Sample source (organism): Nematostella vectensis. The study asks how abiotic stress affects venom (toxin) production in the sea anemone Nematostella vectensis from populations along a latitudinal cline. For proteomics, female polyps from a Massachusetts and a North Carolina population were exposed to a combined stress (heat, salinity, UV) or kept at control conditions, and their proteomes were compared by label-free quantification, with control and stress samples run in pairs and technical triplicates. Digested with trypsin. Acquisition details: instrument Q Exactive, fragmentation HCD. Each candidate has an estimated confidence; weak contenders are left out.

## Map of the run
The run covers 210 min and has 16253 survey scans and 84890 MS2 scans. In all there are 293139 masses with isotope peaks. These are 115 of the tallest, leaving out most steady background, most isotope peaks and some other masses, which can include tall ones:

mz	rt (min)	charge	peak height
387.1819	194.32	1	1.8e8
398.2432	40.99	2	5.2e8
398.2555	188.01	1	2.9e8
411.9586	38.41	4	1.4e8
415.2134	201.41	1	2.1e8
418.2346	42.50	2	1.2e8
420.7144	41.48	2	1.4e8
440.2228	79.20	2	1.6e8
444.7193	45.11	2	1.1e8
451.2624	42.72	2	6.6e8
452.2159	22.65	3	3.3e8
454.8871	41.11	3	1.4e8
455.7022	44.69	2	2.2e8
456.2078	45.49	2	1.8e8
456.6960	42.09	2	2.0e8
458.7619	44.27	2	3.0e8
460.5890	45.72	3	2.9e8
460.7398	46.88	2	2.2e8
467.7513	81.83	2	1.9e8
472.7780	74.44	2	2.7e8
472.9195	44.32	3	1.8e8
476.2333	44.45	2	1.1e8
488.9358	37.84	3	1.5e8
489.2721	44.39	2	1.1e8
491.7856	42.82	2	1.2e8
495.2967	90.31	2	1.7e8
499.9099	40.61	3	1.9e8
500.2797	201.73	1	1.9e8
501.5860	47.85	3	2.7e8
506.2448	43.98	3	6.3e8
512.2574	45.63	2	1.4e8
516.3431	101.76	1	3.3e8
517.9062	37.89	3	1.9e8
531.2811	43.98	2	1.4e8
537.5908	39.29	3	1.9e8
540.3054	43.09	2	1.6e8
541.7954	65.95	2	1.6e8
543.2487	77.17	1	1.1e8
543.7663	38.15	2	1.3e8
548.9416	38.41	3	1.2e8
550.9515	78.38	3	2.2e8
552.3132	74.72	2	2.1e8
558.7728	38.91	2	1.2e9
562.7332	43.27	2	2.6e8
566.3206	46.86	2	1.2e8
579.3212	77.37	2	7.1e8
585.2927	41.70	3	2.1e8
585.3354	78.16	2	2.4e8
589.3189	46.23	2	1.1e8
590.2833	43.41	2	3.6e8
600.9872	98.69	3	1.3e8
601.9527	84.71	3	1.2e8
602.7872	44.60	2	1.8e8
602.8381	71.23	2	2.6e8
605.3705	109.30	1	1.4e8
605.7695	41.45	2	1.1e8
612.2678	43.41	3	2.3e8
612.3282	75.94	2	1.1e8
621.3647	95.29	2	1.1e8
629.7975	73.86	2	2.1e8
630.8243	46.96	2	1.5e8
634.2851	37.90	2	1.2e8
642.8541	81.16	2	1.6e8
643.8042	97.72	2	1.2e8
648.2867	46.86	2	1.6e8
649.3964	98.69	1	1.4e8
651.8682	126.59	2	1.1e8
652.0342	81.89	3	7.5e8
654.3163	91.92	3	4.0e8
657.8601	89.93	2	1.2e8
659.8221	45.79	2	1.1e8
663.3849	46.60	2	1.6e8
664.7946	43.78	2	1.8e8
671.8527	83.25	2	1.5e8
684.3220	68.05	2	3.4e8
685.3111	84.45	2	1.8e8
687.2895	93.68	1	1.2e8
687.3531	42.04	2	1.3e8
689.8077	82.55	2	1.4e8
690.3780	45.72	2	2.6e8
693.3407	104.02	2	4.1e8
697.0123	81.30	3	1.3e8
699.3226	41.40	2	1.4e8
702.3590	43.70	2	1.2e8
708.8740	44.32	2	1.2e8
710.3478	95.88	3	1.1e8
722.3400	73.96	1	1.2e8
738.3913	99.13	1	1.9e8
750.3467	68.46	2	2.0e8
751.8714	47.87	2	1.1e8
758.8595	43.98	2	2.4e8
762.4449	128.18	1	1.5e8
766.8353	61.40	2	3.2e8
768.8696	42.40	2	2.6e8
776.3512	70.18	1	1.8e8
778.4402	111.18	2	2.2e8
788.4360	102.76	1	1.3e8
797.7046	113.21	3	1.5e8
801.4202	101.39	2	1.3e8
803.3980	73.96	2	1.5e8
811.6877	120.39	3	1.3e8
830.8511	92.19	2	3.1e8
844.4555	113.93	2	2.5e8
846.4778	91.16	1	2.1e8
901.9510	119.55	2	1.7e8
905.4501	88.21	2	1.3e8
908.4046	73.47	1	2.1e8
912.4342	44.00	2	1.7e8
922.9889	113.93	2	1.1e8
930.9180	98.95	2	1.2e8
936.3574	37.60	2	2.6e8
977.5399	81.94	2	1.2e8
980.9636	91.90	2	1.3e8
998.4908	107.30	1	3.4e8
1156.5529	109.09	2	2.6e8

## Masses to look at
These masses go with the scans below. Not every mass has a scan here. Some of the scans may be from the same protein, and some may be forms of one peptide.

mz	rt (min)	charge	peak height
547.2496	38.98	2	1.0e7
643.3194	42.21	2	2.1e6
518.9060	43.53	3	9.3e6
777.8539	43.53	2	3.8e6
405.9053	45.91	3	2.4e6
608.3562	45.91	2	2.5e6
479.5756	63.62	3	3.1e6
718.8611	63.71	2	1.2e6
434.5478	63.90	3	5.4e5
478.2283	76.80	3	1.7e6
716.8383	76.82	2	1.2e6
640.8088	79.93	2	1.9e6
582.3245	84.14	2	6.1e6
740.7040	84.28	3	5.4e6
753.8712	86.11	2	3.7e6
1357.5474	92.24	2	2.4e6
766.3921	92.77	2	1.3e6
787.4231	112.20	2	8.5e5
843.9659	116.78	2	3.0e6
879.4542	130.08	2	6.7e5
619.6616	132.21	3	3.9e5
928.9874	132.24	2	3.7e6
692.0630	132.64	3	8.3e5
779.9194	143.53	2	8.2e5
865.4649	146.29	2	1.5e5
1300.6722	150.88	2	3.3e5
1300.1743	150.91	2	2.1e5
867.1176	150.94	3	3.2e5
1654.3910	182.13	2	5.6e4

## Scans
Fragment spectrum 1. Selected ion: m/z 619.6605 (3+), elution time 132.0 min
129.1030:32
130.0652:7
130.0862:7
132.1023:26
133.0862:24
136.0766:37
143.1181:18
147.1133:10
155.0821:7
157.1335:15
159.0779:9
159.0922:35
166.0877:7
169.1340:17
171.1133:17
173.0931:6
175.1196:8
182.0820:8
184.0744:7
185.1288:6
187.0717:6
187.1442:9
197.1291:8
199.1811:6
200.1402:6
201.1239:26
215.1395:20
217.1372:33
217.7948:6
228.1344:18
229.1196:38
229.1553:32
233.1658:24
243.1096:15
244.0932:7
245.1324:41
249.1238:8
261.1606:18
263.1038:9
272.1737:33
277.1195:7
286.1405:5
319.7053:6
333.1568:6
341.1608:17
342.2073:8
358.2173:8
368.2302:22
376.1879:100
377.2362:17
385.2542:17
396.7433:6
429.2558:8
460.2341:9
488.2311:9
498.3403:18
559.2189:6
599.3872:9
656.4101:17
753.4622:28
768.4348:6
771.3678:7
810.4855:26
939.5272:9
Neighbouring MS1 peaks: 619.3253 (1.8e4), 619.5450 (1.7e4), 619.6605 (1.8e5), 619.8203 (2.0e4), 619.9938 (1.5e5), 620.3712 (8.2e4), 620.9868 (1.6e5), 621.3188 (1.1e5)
Interpretation: VAGDEWLFEGPGTLIPR
Conf.: confident, 99%
Identified fragments: 143.12 is a2, 159.09 is immonium W, 171.11 is b2, 175.12 is y1, 200.14 is a3, 228.13 is b3, 244.09 is int AGD, 272.17 is y2, 319.71 is y6-H2O^2+, 368.23 is y3-NH3, 377.24 is y7^2+, 385.25 is y3, 396.74 is y8-H2O^2+, 498.34 is y4, 599.39 is y5, 656.41 is y6, 753.46 is y7, 771.37 is b7, 810.49 is y8, 939.53 is y9

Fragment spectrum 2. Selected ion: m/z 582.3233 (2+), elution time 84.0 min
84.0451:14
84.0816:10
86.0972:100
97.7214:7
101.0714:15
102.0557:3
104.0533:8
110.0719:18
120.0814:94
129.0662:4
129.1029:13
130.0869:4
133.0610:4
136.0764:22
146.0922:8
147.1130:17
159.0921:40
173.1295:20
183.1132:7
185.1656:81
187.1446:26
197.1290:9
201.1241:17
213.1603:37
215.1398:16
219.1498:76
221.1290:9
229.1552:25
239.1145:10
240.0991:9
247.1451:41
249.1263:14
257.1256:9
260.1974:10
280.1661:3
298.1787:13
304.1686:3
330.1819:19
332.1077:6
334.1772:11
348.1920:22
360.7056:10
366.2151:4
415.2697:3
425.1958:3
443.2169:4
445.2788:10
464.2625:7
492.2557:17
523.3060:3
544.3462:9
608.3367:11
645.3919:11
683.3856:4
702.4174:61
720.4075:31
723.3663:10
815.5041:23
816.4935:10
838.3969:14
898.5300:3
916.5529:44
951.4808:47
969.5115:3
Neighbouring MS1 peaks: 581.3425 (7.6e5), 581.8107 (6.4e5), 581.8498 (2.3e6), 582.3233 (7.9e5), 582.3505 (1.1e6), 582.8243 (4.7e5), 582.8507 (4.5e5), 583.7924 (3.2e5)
Interpretation: LVLDDYGQIK
Conf.: confident, 99%
Identified fragments: 84.05 is immonium Q-NH3, 84.08 is immonium K-NH3, 86.10 is immonium L/I, 101.07 is immonium Q, 129.10 is y1-H2O, 130.09 is y1-NH3, 136.08 is immonium Y, 147.11 is y1, 185.17 is a2, 213.16 is b2, 260.20 is y2, 443.22 is int VLDD, 445.28 is y4, 608.34 is y5, 723.37 is y6, 838.40 is y7, 951.48 is y8

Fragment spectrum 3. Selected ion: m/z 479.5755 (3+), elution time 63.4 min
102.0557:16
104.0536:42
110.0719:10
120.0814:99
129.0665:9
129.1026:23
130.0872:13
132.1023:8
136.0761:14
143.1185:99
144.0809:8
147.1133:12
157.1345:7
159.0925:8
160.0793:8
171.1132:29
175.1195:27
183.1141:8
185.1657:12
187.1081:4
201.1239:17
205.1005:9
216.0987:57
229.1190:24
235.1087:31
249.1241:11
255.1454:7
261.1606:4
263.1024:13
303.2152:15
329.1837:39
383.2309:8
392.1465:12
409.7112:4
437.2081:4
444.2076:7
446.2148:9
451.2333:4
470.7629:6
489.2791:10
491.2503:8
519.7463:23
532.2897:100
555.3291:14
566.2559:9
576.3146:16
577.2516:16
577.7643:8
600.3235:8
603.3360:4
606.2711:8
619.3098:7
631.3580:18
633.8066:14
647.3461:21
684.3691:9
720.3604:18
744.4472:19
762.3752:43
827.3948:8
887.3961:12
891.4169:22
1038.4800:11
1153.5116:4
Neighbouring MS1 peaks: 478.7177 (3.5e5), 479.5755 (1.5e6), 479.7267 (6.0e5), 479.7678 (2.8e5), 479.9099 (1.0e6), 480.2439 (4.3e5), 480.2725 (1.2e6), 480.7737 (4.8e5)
Interpretation: AVLDFEDASGEKR
Conf.: confident, 99%
Identified fragments: 102.06 is immonium E, 120.08 is immonium F, 143.12 is a2, 171.11 is b2, 175.12 is y1, 216.10 is int ASG, 303.22 is y2, 392.15 is int DFE, 437.21 is y8-H2O^2+, 446.21 is y8^2+, 489.28 is y4, 519.75 is y9^2+, 576.31 is y5, 577.25 is y10^2+, 633.81 is y11^2+, 647.35 is y6, 762.38 is y7, 891.42 is y8, 1038.48 is y9, 1153.51 is y10

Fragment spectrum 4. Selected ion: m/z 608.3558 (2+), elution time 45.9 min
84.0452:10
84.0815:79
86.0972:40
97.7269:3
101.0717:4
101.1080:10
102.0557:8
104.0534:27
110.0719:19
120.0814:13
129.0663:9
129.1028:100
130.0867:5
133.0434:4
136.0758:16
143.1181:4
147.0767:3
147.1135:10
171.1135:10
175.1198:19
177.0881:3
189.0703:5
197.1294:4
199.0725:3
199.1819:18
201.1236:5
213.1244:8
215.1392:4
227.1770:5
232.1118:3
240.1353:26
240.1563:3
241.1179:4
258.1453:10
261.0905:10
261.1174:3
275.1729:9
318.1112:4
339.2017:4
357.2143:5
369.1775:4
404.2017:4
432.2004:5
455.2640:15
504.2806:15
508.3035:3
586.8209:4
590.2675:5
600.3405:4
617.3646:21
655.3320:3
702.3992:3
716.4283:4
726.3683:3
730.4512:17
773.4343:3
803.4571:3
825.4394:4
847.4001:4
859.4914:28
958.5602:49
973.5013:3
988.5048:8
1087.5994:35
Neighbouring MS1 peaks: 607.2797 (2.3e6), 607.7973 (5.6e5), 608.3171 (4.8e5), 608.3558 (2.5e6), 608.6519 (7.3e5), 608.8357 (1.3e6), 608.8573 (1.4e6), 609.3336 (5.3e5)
Interpretation: KEVEIIETVR
Conf.: confident, 99%
Identified fragments: 84.05 is immonium E-H2O, 84.08 is immonium K-NH3, 86.10 is immonium L/I, 101.11 is a1, 102.06 is immonium E, 175.12 is y1, 240.14 is b2-H2O, 241.12 is b2-NH3, 258.15 is b2, 339.20 is b3-H2O, 357.21 is b3, 504.28 is y4, 600.34 is y5-NH3, 617.36 is y5, 730.45 is y6, 859.49 is y7, 958.56 is y8, 1087.60 is y9

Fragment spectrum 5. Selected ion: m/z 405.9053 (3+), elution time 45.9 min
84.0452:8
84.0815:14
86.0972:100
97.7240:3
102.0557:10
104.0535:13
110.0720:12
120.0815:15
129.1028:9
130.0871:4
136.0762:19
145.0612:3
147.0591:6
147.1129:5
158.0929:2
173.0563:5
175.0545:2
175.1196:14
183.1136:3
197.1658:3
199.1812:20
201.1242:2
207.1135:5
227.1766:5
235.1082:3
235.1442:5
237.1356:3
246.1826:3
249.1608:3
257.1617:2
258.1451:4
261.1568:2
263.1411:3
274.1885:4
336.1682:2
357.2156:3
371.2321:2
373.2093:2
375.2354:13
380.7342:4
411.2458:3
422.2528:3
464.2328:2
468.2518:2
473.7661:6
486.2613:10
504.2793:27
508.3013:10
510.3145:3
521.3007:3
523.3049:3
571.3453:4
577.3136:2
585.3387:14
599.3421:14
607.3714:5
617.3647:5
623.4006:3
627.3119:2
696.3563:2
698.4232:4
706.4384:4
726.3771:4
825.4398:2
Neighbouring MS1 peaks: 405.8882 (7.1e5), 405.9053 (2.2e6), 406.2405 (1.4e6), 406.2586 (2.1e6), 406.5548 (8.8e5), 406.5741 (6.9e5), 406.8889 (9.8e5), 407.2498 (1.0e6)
Same neutral mass as scan 4, at another charge and at about the same time. The peaks in common include scan 4's b2, b3, y1, y4 and y5.
Interpretation: KEVEIIETVR
Conf.: confident, 99%
Identified fragments: 84.05 is immonium E-H2O, 84.08 is immonium K-NH3, 86.10 is immonium L/I, 102.06 is immonium E, 158.09 is y1-NH3, 175.12 is y1, 183.11 is int TV-H2O, 199.18 is int II-CO, 201.12 is int TV, 227.18 is int II, 257.16 is y2-NH3, 258.15 is b2, 274.19 is y2, 357.22 is b3, 375.24 is y3, 468.25 is b4-H2O, 486.26 is b4, 504.28 is y4, 521.30 is b9^2+, 571.35 is a5, 599.34 is b5, 617.36 is y5

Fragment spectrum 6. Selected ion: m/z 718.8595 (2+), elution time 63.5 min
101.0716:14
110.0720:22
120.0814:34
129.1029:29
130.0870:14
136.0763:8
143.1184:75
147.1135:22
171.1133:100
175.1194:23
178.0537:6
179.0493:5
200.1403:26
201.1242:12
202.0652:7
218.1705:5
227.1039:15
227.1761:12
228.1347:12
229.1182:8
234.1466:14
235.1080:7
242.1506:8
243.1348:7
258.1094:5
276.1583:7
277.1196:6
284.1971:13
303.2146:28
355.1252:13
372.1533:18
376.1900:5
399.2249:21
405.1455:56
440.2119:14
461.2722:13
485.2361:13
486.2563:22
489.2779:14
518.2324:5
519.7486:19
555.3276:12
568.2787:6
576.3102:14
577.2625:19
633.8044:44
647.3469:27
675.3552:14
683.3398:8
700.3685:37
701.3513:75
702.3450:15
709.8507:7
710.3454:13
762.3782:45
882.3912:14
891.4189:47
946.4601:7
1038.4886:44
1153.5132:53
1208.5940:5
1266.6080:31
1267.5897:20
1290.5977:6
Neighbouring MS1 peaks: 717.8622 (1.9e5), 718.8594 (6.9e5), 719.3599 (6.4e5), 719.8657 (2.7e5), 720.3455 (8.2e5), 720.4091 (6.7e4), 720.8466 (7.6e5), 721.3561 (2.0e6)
Same neutral mass as scan 3, in a different charge state and at about the same time. Shared peaks include that scan's y6, y7, y8, y9, y9^2+, y10, y10^2+ and y11^2+.
Interpretation: AVLDFEDASGEKR
Conf.: confident, 99%
Identified fragments: 120.08 is immonium F, 143.12 is a2, 171.11 is b2, 175.12 is y1, 201.12 is int LD-CO, 229.12 is int LD, 277.12 is int FE, 284.20 is b3, 303.21 is y2, 376.19 is int LDF, 399.22 is b4, 489.28 is y4, 519.75 is y9^2+, 576.31 is y5, 577.26 is y10^2+, 633.80 is y11^2+, 647.35 is y6, 683.34 is y12^2+, 709.85 is prec-H2O^2+, 710.35 is prec-NH3^2+, 762.38 is y7, 891.42 is y8, 1038.49 is y9, 1153.51 is y10, 1266.61 is y11

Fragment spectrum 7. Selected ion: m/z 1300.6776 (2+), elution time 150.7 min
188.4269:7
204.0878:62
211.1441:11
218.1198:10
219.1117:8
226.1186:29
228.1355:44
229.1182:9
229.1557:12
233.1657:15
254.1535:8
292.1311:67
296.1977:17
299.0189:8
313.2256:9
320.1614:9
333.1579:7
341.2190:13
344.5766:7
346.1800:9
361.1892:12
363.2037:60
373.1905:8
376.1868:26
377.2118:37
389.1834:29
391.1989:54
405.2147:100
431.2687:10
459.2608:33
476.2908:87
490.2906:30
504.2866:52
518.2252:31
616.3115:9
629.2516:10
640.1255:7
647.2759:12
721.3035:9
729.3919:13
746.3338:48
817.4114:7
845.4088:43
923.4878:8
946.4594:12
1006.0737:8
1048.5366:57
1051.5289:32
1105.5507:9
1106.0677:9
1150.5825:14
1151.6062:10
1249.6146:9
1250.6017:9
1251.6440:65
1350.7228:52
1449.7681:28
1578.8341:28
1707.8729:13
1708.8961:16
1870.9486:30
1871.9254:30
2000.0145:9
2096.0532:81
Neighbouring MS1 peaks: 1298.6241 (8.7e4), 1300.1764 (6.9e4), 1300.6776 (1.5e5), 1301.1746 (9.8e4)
Interpretation: VGAYLPGAYEEVVTVEDAFVLTEK as its M+1 isotope
Conf.: confident, 99%
Identified fragments: 226.12 is int PGA, 228.14 is b3, 292.13 is int GAY, 363.20 is a4, 373.19 is b4-H2O, 389.18 is int PGAY, 391.20 is b4, 405.21 is int GAYL, 431.27 is int AFVL, 476.29 is a5, 490.29 is y4, 504.29 is b5, 518.23 is int PGAYE, 729.39 is b8, 1048.54 is y19^2+, 1051.53 is y9, 1150.58 is y10, 1249.61 is b12, 1251.64 is y11, 1350.72 is y12, 1449.77 is y13, 1578.83 is y14, 1707.87 is y15, 1870.95 is y16, 2096.05 is y19

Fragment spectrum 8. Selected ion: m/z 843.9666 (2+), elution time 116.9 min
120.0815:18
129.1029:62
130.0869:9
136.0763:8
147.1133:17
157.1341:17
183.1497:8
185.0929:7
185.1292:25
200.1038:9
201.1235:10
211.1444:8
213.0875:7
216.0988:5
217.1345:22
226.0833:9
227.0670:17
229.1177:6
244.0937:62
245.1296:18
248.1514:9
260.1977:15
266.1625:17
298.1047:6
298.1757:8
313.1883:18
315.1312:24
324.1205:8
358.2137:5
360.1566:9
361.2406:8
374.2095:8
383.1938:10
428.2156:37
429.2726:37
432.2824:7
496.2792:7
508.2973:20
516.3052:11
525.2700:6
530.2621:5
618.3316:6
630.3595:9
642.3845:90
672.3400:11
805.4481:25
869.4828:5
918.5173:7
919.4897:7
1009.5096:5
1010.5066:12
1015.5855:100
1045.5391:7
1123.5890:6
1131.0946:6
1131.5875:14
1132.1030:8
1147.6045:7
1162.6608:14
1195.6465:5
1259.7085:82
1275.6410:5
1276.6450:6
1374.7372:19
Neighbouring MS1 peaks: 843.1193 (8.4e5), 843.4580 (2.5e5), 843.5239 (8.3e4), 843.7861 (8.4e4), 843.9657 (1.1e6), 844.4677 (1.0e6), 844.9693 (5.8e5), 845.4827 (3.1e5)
Interpretation: LAQDPFPLYPGEVLK
Conf.: confident, 99%
Identified fragments: 120.08 is immonium F, 129.10 is y1-H2O, 130.09 is y1-NH3, 136.08 is immonium Y, 147.11 is y1, 157.13 is a2, 183.15 is int PL-CO, 185.09 is int DP-CO, 185.13 is b2, 200.10 is int AQ, 201.12 is int EV-CO, 211.14 is int PL, 213.09 is int DP, 216.10 is int QD-CO, 217.13 is int PF-CO, 229.12 is int EV, 244.09 is int QD, 245.13 is int PF, 260.20 is y2, 313.19 is b3, 315.13 is int AQD, 358.21 is int FPL, 360.16 is int DPF, 374.21 is int PLY, 383.19 is int PGEV, 428.22 is b4, 496.28 is int PGEVL, 508.30 is y9^2+, 525.27 is b5, 618.33 is int PFPLY, 630.36 is y11^2+, 642.38 is y6, 672.34 is b6, 805.45 is y7, 1015.59 is y9, 1045.54 is b9, 1162.66 is y10, 1259.71 is y11, 1374.74 is y12

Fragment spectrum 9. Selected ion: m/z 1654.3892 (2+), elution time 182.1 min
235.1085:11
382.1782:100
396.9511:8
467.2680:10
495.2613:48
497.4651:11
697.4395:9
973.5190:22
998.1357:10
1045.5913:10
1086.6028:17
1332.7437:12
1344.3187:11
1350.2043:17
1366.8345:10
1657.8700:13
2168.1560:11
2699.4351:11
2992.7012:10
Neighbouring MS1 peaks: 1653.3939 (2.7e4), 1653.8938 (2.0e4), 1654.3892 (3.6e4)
Interpretation: SFFLLPGESLEQ[+0.9840]GIIQDVFVLGEDEGLILK as its M+1 isotope
Conf.: possible, 40%
Lower-ranked matches: SFFLLPGESLEQGIIQ[+0.9840]DVFVLGEDEGLILK as its M+1 isotope, unlikely, 20%
Identified fragments, assuming the first: 235.11 is b2, 382.18 is b3, 467.27 is a4, 495.26 is b4, 973.52 is y9, 1086.60 is y10, 1332.74 is y12, 1350.20 is y25^2+, 1657.87 is y15-NH3, 2699.44 is y25

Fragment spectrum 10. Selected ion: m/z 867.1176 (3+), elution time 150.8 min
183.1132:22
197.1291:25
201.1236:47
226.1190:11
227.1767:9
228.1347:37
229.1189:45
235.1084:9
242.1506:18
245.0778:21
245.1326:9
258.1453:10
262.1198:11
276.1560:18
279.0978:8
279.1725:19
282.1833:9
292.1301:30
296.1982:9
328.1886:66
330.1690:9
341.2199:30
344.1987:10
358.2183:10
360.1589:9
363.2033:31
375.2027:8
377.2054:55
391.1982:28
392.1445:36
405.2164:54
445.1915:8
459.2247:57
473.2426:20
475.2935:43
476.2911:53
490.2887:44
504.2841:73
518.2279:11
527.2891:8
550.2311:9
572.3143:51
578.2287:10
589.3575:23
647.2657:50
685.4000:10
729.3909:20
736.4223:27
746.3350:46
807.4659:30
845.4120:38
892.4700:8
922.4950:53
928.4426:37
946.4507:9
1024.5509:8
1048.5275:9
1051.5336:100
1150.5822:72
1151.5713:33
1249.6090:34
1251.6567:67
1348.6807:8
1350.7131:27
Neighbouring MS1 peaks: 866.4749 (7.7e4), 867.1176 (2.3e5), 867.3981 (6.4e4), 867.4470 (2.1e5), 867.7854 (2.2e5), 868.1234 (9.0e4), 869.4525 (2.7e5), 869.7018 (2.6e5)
Interpretation: VGAYLPGAYEEVVTVEDAFVLTEK
Conf.: confident, 99%
Identified fragments: 183.11 is int VT-H2O, 201.12 is int VT, 226.12 is int PGA, 228.13 is b3, 229.12 is int EV, 235.11 is int AY, 245.08 is int ED, 258.15 is y2-H2O, 276.16 is y2, 292.13 is int GAY, 328.19 is int EVV, 330.17 is int TVE, 363.20 is a4, 377.21 is y3, 391.20 is b4, 405.22 is int GAYL, 445.19 is int TVED, 476.29 is a5, 490.29 is y4, 504.28 is b5, 518.23 is int PGAYE, 589.36 is y5, 647.27 is int PGAYEE, 729.39 is b8, 736.42 is y6, 807.47 is y7, 892.47 is b9, 922.50 is y8, 1048.53 is y19^2+, 1051.53 is y9, 1150.58 is y10, 1249.61 is b12, 1251.66 is y11, 1348.68 is b13, 1350.71 is y12

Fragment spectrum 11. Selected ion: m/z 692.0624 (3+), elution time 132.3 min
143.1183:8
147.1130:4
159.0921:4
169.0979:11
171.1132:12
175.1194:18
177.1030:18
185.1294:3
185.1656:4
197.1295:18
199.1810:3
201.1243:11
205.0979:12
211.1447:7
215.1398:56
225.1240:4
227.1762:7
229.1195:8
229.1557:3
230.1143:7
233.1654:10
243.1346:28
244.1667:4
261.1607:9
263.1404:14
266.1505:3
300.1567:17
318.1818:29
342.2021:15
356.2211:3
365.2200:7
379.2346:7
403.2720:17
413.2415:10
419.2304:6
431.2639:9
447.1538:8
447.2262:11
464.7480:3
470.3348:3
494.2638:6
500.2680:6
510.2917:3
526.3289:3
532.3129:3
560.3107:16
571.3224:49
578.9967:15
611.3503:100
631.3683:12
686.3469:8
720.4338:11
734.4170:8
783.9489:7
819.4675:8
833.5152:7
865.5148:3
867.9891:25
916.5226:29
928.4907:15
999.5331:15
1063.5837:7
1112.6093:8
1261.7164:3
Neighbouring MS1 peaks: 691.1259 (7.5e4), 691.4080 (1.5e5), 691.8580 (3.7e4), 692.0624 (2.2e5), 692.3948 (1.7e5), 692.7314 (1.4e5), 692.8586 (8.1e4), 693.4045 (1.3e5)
Interpretation: ELPPAVELLLAGGKDPLADR
Conf.: confident, 99%
Identified fragments: 175.12 is y1, 215.14 is a2, 225.12 is b2-H2O, 243.13 is b2, 266.15 is int PPA, 300.16 is int AVE, 342.20 is int VEL, 356.22 is int ELL, 365.22 is int PPAV, 379.23 is int LPPA, 413.24 is int AVEL, 419.23 is b4-H2O, 464.75 is y9^2+, 494.26 is int PPAVE, 500.27 is y10^2+, 510.29 is int PAVEL, 571.32 is y5, 579.00 is y17^3+, 611.35 is y18^3+, 686.35 is y6, 734.42 is y14^2+, 783.95 is y15^2+, 819.47 is y16^2+, 867.99 is y17^2+, 916.52 is y18^2+, 928.49 is y9, 999.53 is y10, 1112.61 is y11

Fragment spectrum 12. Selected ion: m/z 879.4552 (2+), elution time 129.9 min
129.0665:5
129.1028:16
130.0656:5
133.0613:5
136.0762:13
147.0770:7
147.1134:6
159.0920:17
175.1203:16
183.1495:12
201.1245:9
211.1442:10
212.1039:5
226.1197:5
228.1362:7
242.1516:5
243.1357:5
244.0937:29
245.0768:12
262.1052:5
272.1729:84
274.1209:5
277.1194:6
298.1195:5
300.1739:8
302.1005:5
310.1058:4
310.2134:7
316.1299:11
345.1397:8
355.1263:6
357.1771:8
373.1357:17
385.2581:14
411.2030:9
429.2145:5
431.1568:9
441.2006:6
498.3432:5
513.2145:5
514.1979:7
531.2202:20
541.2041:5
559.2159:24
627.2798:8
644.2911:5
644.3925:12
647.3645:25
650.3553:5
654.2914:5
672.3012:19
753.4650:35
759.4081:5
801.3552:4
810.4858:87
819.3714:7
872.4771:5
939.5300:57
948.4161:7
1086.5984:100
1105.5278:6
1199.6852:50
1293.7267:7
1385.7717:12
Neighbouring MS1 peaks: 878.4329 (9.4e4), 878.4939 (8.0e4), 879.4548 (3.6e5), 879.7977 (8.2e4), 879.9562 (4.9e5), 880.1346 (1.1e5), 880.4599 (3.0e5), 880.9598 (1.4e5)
Relative to scan 1, this peptide measures about 99.06 Da lighter. Recurring here: scan 1's y1, y2, y3, y4, y7, y8 and y9. Shifted by that mass: scan 1's b3 to 129.07 (b2 here), b7 to 672.30 (b6 here).
Interpretation: AGDEWLFEGPGTLIPR
Conf.: confident, 99%
Identified fragments: 129.07 is b2, 159.09 is immonium W, 175.12 is y1, 183.15 is int IP-CO, 211.14 is int IP, 212.10 is int GPG, 244.09 is b3, 245.08 is int DE, 272.17 is y2, 277.12 is int FE, 298.12 is int EW-H2O, 300.17 is int WL, 302.10 is int GDE, 316.13 is int EW, 345.14 is a4, 355.13 is b4-H2O, 373.14 is b4, 385.26 is y3, 411.20 is int EWL-H2O, 429.21 is int EWL, 431.16 is int DEW, 498.34 is y4, 531.22 is a5, 541.20 is b5-H2O, 559.22 is b5, 654.29 is b6-H2O, 672.30 is b6, 753.47 is y7, 801.36 is b7-H2O, 810.49 is y8, 819.37 is b7, 939.53 is y9, 948.42 is b8, 1086.60 is y10, 1199.69 is y11, 1385.77 is y12

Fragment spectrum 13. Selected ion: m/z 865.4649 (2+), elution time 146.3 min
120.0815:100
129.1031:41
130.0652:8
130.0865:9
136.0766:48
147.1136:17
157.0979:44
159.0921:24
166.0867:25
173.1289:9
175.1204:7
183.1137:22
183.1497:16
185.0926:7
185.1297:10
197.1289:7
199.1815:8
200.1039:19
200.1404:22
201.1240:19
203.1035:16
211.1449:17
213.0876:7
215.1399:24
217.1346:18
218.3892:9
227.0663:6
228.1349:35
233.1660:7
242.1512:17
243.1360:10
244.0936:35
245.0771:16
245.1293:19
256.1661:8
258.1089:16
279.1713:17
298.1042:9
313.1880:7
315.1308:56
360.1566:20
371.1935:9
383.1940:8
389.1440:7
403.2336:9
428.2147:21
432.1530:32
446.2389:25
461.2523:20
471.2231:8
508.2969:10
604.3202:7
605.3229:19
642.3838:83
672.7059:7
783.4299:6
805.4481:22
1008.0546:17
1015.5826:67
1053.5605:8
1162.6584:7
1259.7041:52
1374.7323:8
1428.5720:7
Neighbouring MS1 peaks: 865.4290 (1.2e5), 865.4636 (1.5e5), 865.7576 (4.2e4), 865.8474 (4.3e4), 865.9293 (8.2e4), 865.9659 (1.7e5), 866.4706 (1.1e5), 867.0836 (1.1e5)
Relative to scan 8, this peptide measures about 43.00 Da heavier. Recurring here: that scan's y1, y6, y7, y9, y9^2+, y10, y11 and y12. Shifted by that mass: that scan's b4 to 471.22.
Interpretation: [+43.0058]-LAQDPFPLYPGEVLK
Conf.: probable, 85%
Identified fragments: 120.08 is immonium F, 129.10 is a1, 130.09 is y1-NH3, 136.08 is immonium Y, 147.11 is y1, 157.10 is b1, 183.15 is int PL-CO, 185.09 is int DP-CO, 200.10 is int AQ, 200.14 is a2, 211.14 is int PL, 213.09 is int DP, 217.13 is int PF-CO, 228.13 is b2, 244.09 is int QD, 245.13 is int PF, 315.13 is int AQD, 360.16 is int DPF, 383.19 is int PGEV, 403.23 is y7^2+, 471.22 is b4, 508.30 is y9^2+, 642.38 is y6, 805.45 is y7, 1015.58 is y9, 1162.66 is y10, 1259.70 is y11, 1374.73 is y12

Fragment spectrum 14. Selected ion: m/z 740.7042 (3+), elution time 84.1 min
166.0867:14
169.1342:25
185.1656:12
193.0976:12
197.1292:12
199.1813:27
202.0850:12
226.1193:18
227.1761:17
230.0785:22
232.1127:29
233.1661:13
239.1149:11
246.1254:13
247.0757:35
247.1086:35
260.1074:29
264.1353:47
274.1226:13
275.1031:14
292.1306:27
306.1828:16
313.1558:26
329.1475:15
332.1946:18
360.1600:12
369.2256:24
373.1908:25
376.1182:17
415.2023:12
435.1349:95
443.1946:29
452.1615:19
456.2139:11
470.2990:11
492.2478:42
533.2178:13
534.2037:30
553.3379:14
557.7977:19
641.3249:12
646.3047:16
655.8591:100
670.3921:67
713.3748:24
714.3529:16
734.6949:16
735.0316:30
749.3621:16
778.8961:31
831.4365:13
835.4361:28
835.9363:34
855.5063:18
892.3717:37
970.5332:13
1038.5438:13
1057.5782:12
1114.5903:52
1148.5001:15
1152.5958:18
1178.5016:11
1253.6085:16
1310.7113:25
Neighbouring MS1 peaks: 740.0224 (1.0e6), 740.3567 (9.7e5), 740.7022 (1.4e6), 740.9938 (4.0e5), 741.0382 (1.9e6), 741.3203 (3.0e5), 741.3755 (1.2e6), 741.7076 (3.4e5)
Interpretation: QYC[+57.0215]VIMDPVGSDGKPQLGQK
Conf.: confident, 99%
Identified fragments: 169.13 is int PV-CO, 197.13 is int PV, 226.12 is int PQ, 232.11 is int C[+57.0215]V-CO, 247.08 is int MD, 260.11 is int C[+57.0215]V, 264.14 is a2, 274.12 is b2-H2O, 275.10 is b2-NH3, 292.13 is b2, 332.19 is y3, 360.16 is int IMD, 373.19 is int C[+57.0215]VI, 435.13 is b3-NH3, 443.19 is int MDPV, 452.16 is b3, 456.21 is int PVGSD, 533.22 is b4-H2O, 534.20 is b4-NH3, 557.80 is y11^2+, 646.30 is b5-H2O, 655.86 is y13^2+, 670.39 is y6, 713.37 is y14^2+, 734.69 is prec-H2O^3+, 735.03 is prec-NH3^3+, 778.90 is y15^2+, 835.44 is y16^2+, 835.94 is y16^2+ iso1, 855.51 is y8, 892.37 is b7-H2O, 970.53 is y9, 1057.58 is y10, 1114.59 is y11, 1310.71 is y13

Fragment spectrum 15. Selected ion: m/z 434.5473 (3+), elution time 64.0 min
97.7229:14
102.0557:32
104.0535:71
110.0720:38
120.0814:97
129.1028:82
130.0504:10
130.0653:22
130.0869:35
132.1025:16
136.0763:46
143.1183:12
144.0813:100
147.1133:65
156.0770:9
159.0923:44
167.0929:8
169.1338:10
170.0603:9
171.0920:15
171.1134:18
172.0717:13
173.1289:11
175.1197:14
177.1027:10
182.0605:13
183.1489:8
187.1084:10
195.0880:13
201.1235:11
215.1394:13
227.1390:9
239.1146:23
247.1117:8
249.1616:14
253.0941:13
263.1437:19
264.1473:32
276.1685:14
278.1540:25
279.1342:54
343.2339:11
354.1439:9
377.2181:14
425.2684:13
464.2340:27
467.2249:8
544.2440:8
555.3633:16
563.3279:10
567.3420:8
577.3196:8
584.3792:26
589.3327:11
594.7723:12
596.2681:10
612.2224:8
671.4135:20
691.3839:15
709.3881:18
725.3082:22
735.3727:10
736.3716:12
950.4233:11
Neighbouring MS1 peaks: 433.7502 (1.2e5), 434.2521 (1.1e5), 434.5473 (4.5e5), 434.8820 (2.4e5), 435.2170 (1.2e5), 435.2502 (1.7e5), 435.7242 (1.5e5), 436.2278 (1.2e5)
Interpretation: LTHDEELWMK
Conf.: confident, 99%
Identified fragments: 102.06 is immonium E, 104.05 is immonium M, 110.07 is immonium H, 129.10 is y1-H2O, 130.09 is y1-NH3, 147.11 is y1, 159.09 is immonium W, 215.14 is b2, 278.15 is y2, 354.14 is int THD, 464.23 is y3, 467.22 is b4, 544.24 is y8^2+, 577.32 is y4, 594.77 is y9^2+, 596.27 is b5, 725.31 is b6, 950.42 is y7

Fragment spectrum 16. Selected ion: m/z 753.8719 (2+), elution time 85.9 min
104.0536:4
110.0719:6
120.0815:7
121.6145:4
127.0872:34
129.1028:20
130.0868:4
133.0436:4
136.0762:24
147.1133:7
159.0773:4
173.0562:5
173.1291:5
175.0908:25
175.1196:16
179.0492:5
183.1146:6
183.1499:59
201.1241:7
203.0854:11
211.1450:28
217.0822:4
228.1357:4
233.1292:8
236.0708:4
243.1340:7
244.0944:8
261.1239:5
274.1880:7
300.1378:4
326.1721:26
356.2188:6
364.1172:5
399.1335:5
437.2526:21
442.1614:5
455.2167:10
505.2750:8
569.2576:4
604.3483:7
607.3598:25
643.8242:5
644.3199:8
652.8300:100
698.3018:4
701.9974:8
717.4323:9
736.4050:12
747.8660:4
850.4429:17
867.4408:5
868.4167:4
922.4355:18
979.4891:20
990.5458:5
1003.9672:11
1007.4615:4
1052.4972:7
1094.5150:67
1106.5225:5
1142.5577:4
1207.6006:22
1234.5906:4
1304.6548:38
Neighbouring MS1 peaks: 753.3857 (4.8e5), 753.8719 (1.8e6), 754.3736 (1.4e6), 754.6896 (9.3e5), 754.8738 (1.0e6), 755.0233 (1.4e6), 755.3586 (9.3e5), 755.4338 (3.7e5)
Interpretation: AMPLDENEGIYVR
Conf.: confident, 99%
Identified fragments: 104.05 is immonium M, 136.08 is immonium Y, 175.09 is a2, 175.12 is y1, 183.15 is int PL-CO, 203.09 is b2, 211.15 is int PL, 244.09 is int EN, 274.19 is y2, 300.14 is b3, 326.17 is int PLD, 437.25 is y3, 455.22 is int PLDE, 569.26 is int PLDEN, 607.36 is y5, 643.82 is y11-H2O^2+, 644.32 is y11-NH3^2+, 652.83 is y11^2+, 698.30 is int PLDENE, 736.41 is y6, 850.44 is y7, 979.49 is y8, 1094.52 is y9, 1207.60 is y10, 1304.65 is y11

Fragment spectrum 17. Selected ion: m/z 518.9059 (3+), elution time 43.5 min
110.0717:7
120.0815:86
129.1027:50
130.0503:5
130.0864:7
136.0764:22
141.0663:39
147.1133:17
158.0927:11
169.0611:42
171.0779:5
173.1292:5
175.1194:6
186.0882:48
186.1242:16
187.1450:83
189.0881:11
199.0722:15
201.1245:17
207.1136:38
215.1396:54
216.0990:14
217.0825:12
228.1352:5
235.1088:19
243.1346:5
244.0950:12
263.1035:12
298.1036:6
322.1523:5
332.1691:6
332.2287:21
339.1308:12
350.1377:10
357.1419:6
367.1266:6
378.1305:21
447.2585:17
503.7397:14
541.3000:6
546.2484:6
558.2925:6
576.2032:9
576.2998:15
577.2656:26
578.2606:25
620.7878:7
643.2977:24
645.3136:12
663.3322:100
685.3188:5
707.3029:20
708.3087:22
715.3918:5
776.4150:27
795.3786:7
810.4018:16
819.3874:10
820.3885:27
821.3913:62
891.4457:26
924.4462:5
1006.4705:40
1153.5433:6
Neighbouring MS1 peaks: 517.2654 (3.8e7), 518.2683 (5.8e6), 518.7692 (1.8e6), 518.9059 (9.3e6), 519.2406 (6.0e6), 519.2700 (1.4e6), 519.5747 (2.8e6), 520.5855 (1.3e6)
Interpretation: ANESFDDISEDGKK
Conf.: confident, 99%
Identified fragments: 120.08 is immonium F, 129.10 is y1-H2O, 130.09 is y1-NH3, 147.11 is y1, 158.09 is a2, 169.06 is b2-NH3, 173.13 is int IS-CO, 186.09 is b2, 186.12 is int GK, 189.09 is int ES-CO, 199.07 is int ES-H2O, 201.12 is int IS, 207.11 is int SF-CO, 216.10 is int NE-CO, 217.08 is int ES, 235.11 is int SF, 244.10 is int NE, 263.10 is int FD, 298.10 is b3-NH3, 332.17 is y6^2+, 332.23 is y3, 350.14 is int SFD, 378.13 is int FDD, 447.26 is y4, 503.74 is y9^2+, 558.29 is y5-H2O, 576.30 is y5, 577.27 is y10^2+, 620.79 is y11^2+, 645.31 is y6-H2O, 663.33 is y6, 685.32 is y12^2+, 776.42 is y7, 891.45 is y8, 1006.47 is y9, 1153.54 is y10

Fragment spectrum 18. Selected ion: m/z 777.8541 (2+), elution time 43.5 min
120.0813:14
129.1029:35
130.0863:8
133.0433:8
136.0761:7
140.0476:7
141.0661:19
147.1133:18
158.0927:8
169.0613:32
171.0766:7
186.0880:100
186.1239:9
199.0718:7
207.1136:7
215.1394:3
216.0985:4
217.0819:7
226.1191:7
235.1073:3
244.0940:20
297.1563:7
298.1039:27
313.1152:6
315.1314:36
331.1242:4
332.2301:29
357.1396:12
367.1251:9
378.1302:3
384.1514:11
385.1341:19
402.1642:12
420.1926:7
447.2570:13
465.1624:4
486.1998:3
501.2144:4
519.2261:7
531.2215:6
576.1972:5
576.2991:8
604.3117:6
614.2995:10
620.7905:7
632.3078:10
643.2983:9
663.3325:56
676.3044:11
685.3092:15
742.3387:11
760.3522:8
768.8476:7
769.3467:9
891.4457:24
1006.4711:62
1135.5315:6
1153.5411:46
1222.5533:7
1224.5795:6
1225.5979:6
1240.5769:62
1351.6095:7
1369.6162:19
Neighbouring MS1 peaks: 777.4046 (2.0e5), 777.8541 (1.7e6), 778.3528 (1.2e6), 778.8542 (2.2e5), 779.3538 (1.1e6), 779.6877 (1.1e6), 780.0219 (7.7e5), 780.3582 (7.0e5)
The same neutral mass as scan 17, in a different charge state and at about the same time. Recurring here: scan 17's y4, y5, y6, y8, y9, y10, y11^2+ and y12^2+.
Interpretation: ANESFDDISEDGKK
Conf.: confident, 99%
Identified fragments: 120.08 is immonium F, 129.10 is y1-H2O, 130.09 is y1-NH3, 147.11 is y1, 158.09 is a2, 169.06 is b2-NH3, 186.09 is b2, 186.12 is int GK, 199.07 is int ES-H2O, 207.11 is int SF-CO, 216.10 is int NE-CO, 217.08 is int ES, 235.11 is int SF, 244.09 is int NE, 298.10 is b3-NH3, 313.12 is int NES-H2O, 315.13 is b3, 331.12 is int NES, 332.23 is y3, 378.13 is int FDD, 384.15 is b4-H2O, 385.13 is b4-NH3, 402.16 is b4, 447.26 is y4, 465.16 is int SFDD, 531.22 is b5-H2O, 576.30 is y5, 620.79 is y11^2+, 663.33 is y6, 676.30 is y12-H2O^2+, 685.31 is y12^2+, 742.34 is y13^2+, 768.85 is prec-H2O^2+, 769.35 is prec-H2O^2+ iso1, 891.45 is y8, 1006.47 is y9, 1135.53 is y10-H2O, 1153.54 is y10, 1222.55 is y11-H2O, 1240.58 is y11, 1351.61 is y12-H2O, 1369.62 is y12

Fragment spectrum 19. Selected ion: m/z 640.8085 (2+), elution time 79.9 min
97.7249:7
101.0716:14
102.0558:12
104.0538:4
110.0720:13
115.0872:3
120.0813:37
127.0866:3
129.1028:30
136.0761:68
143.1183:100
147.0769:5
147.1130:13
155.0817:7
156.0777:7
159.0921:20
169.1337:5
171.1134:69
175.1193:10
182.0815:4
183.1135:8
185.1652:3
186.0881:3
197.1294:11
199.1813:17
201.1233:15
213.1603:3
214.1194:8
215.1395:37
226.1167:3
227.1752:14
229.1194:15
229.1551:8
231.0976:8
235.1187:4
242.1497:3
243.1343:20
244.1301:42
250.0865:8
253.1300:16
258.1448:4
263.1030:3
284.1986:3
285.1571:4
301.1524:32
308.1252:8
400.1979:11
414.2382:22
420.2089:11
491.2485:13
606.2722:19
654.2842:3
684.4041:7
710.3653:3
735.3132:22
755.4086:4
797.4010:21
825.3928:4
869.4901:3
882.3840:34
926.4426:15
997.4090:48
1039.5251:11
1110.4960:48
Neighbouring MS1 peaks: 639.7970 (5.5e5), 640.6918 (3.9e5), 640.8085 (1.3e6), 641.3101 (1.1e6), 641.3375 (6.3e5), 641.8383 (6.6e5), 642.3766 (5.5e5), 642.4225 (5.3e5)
Compared with scan 6, the neutral mass is about 156.10 Da lighter. The peaks in common include that scan's b2 and b3. Shifted by that mass: scan 6's y2 to 147.11 (y1 here), y5 to 420.21 (y4 here), y6 to 491.25 (y5 here), y7 to 606.27 (y6 here), y8 to 735.31 (y7 here).
Interpretation: AVLDFEDASGEK
Conf.: confident, 99%
Identified fragments: 102.06 is immonium E, 120.08 is immonium F, 129.10 is y1-H2O, 143.12 is a2, 147.11 is y1, 171.11 is b2, 185.17 is int VL-CO, 201.12 is int LD-CO, 213.16 is int VL, 229.12 is int LD, 258.14 is y2-H2O, 263.10 is int DF, 284.20 is b3, 420.21 is y4, 491.25 is y5, 606.27 is y6, 735.31 is y7, 882.38 is y8, 997.41 is y9, 1110.50 is y10

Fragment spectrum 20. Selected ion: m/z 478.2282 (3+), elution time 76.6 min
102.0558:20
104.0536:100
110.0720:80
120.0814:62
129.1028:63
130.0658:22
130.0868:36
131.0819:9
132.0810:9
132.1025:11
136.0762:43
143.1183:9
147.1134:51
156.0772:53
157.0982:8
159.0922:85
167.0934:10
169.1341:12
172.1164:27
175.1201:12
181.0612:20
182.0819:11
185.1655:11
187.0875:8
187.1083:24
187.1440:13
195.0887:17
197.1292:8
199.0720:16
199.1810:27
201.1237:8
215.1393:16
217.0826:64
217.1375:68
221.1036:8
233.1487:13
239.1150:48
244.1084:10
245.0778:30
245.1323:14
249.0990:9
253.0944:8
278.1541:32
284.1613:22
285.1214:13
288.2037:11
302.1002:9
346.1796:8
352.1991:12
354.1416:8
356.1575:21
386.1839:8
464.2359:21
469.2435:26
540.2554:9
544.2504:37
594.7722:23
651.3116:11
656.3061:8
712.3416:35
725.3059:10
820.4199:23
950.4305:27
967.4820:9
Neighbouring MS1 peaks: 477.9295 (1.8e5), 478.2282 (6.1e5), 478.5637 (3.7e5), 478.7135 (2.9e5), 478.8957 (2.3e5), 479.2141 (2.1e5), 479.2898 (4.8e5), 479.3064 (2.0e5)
Compared with scan 15, the neutral mass is about 131.04 Da heavier. Recurring here: scan 15's y1, y2, y3, y7, y8^2+ and y9^2+. Shifted by that mass: that scan's b2 to 346.18 (b3 here).
Interpretation: MLTHDEELWMK
Conf.: confident, 99%
Identified fragments: 102.06 is immonium E, 104.05 is immonium M, 110.07 is immonium H, 129.10 is y1-H2O, 130.09 is y1-NH3, 147.11 is y1, 159.09 is immonium W, 217.14 is a2, 245.13 is b2, 278.15 is y2, 346.18 is b3, 352.20 is int LTH, 354.14 is int THD, 464.24 is y3, 544.25 is y8^2+, 594.77 is y9^2+, 651.31 is y10^2+, 950.43 is y7

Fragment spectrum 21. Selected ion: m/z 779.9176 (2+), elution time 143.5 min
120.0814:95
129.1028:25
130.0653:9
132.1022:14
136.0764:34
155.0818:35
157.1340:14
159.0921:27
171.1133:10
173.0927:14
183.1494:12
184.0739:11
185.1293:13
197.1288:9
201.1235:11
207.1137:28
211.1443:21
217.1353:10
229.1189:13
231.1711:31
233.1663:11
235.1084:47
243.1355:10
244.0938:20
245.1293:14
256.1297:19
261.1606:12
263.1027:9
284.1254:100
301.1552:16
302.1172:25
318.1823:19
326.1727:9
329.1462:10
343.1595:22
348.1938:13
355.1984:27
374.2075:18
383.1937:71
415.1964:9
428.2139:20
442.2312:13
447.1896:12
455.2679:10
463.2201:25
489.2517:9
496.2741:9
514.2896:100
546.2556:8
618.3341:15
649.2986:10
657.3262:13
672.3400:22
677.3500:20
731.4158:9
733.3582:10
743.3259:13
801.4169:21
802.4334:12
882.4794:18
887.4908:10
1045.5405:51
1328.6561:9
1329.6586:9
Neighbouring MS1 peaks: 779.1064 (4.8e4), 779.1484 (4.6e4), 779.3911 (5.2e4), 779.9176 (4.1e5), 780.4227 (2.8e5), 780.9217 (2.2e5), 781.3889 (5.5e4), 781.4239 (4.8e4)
Compared with scan 8, this peptide measures about 128.10 Da lighter. The peaks in common include scan 8's b2, b4, b6 and b9. Moved by the same mass: scan 8's y2 to 132.10 (y1 here), y6 to 514.29 (y5 here), y7 to 677.35 (y6 here), y9 to 887.49 (y8 here).
Interpretation: LAQDPFPLYPGEVL
Conf.: confident, 99%
Identified fragments: 120.08 is immonium F, 132.10 is y1, 136.08 is immonium Y, 157.13 is a2, 185.13 is b2, 231.17 is y2, 284.13 is int PGE, 374.21 is int PLY, 383.19 is int PGEV, 428.21 is b4, 447.19 is int YPGE, 455.27 is int PFPL, 496.27 is y5-H2O, 514.29 is y5, 618.33 is int PFPLY, 657.33 is int PLYPGE, 672.34 is b6, 677.35 is y6, 882.48 is b8, 887.49 is y8, 1045.54 is b9, 1328.66 is b12, 1329.66 is b12 iso1

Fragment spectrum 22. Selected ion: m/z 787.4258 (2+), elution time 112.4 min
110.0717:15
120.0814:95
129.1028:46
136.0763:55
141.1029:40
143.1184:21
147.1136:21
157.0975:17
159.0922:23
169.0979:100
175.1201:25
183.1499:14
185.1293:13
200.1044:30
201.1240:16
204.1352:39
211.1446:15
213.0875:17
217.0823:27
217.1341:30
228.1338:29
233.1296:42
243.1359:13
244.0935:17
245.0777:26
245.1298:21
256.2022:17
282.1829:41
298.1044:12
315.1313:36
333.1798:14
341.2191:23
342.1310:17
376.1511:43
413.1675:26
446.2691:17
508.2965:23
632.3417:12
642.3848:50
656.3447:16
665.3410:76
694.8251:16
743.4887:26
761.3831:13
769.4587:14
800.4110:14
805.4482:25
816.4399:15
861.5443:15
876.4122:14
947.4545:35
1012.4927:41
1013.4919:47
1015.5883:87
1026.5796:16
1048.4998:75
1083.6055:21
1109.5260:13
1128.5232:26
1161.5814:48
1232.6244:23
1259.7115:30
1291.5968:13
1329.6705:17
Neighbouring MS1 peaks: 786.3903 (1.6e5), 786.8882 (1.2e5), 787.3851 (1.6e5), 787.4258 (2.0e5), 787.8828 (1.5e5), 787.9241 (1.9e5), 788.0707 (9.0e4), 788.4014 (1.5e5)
Compared with scan 8, the neutral mass is about 113.08 Da lighter. Shared peaks include scan 8's y1, y6, y7, y9, y9^2+ and y11. Moved by the same mass: scan 8's b3 to 200.10 (b2 here), b4 to 315.13 (b3 here).
Interpretation: AQDPFPLYPGEVLK
Conf.: likely, 80%
Identified fragments: 120.08 is immonium F, 129.10 is y1-H2O, 136.08 is immonium Y, 147.11 is y1, 200.10 is b2, 298.10 is b3-NH3, 315.13 is b3, 508.30 is y9^2+, 642.38 is y6, 805.45 is y7, 1015.59 is y9, 1259.71 is y11

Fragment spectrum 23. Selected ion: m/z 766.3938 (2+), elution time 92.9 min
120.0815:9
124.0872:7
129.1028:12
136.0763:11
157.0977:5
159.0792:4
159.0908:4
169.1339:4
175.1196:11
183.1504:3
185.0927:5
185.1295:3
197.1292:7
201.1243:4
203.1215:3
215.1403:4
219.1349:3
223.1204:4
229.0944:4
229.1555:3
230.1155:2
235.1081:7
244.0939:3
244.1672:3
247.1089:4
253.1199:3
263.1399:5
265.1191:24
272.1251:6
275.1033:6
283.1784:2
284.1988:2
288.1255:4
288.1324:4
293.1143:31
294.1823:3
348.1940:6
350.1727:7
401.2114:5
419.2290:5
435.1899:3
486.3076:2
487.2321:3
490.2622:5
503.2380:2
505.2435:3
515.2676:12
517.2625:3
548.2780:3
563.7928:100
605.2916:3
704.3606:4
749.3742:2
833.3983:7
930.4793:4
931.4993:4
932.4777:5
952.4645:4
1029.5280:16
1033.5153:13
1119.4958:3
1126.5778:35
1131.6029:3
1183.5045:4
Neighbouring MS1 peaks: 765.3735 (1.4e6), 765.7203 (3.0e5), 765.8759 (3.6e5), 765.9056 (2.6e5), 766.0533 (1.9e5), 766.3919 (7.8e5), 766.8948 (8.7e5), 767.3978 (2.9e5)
Interpretation: EYIPPVEVDVTDR
Conf.: confident, 99%
Identified fragments: 136.08 is immonium Y, 169.13 is int PV-CO, 175.12 is y1, 197.13 is int PV, 201.12 is int VT, 265.12 is a2, 275.10 is b2-H2O, 293.11 is b2, 294.18 is int PPV, 490.26 is y4, 515.27 is y9^2+, 563.79 is y10^2+, 605.29 is y5, 704.36 is y6, 833.40 is y7, 932.48 is y8, 1029.53 is y9, 1126.58 is y10

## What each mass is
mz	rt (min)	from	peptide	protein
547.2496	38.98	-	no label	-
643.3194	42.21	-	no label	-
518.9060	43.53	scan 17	ANESFDDISEDGKK	Major vault protein (A7SJL4)
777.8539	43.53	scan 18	ANESFDDISEDGKK	Major vault protein (A7SJL4)
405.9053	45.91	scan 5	KEVEIIETVR	Major vault protein (A7SJL4)
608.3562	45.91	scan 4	KEVEIIETVR	Major vault protein (A7SJL4)
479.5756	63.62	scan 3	AVLDFEDASGEKR	Major vault protein (A7SJL4)
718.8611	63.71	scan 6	AVLDFEDASGEKR	Major vault protein (A7SJL4)
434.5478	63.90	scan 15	LTHDEELWMK	Major vault protein (A7SJL4)
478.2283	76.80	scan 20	MLTHDEELWMK	Major vault protein (A7SJL4)
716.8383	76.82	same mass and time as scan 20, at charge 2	MLTHDEELWMK	Major vault protein (A7SJL4)
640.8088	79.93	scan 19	AVLDFEDASGEK	Major vault protein (A7SJL4)
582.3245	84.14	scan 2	LVLDDYGQIK	Major vault protein (A7SJL4)
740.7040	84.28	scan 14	QYC[+57.0215]VIMDPVGSDGKPQLGQK	Major vault protein (A7SJL4)
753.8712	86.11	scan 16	AMPLDENEGIYVR	Major vault protein (A7SJL4)
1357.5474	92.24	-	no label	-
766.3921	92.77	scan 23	EYIPPVEVDVTDR	Major vault protein (A7SJL4)
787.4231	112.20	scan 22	AQDPFPLYPGEVLK (uncertain)	Major vault protein (A7SJL4), if the peptide is right
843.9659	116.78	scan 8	LAQDPFPLYPGEVLK	Major vault protein (A7SJL4)
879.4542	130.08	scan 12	AGDEWLFEGPGTLIPR	Major vault protein (A7SJL4)
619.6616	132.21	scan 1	VAGDEWLFEGPGTLIPR	Major vault protein (A7SJL4)
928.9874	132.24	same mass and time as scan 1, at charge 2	VAGDEWLFEGPGTLIPR	Major vault protein (A7SJL4)
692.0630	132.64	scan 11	ELPPAVELLLAGGKDPLADR	Major vault protein (A7SJL4)
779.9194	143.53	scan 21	LAQDPFPLYPGEVL	Major vault protein (A7SJL4)
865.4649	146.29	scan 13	[+43.0058]-LAQDPFPLYPGEVLK	Major vault protein (A7SJL4)
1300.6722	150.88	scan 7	VGAYLPGAYEEVVTVEDAFVLTEK as its M+1 isotope	Major vault protein (A7SJL4)
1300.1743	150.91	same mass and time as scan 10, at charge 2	VGAYLPGAYEEVVTVEDAFVLTEK	Major vault protein (A7SJL4)
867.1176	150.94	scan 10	VGAYLPGAYEEVVTVEDAFVLTEK	Major vault protein (A7SJL4)
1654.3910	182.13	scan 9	SFFLLPGESLEQ[+0.9840]GIIQDVFVLGEDEGLILK as its M+1 isotope (only a guess)	Major vault protein (A7SJL4), if the peptide is right

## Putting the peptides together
- Scans 1, 2, 3, 4, 5, 6, 7, 8, 10, 11, 12, 13, 14, 15, 16, 17, 18, 19, 20, 21 and 23: 16 peptides of Major vault protein (NEMVEDRAFT_v1g190506, A7SJL4). These scans cover residues 77-86, 96-110, 129-168, 205-228, 284-303, 341-354, 370-382, 385-397 and 413-443 of its 850 residues. Scans 9 and 22 may belong here too.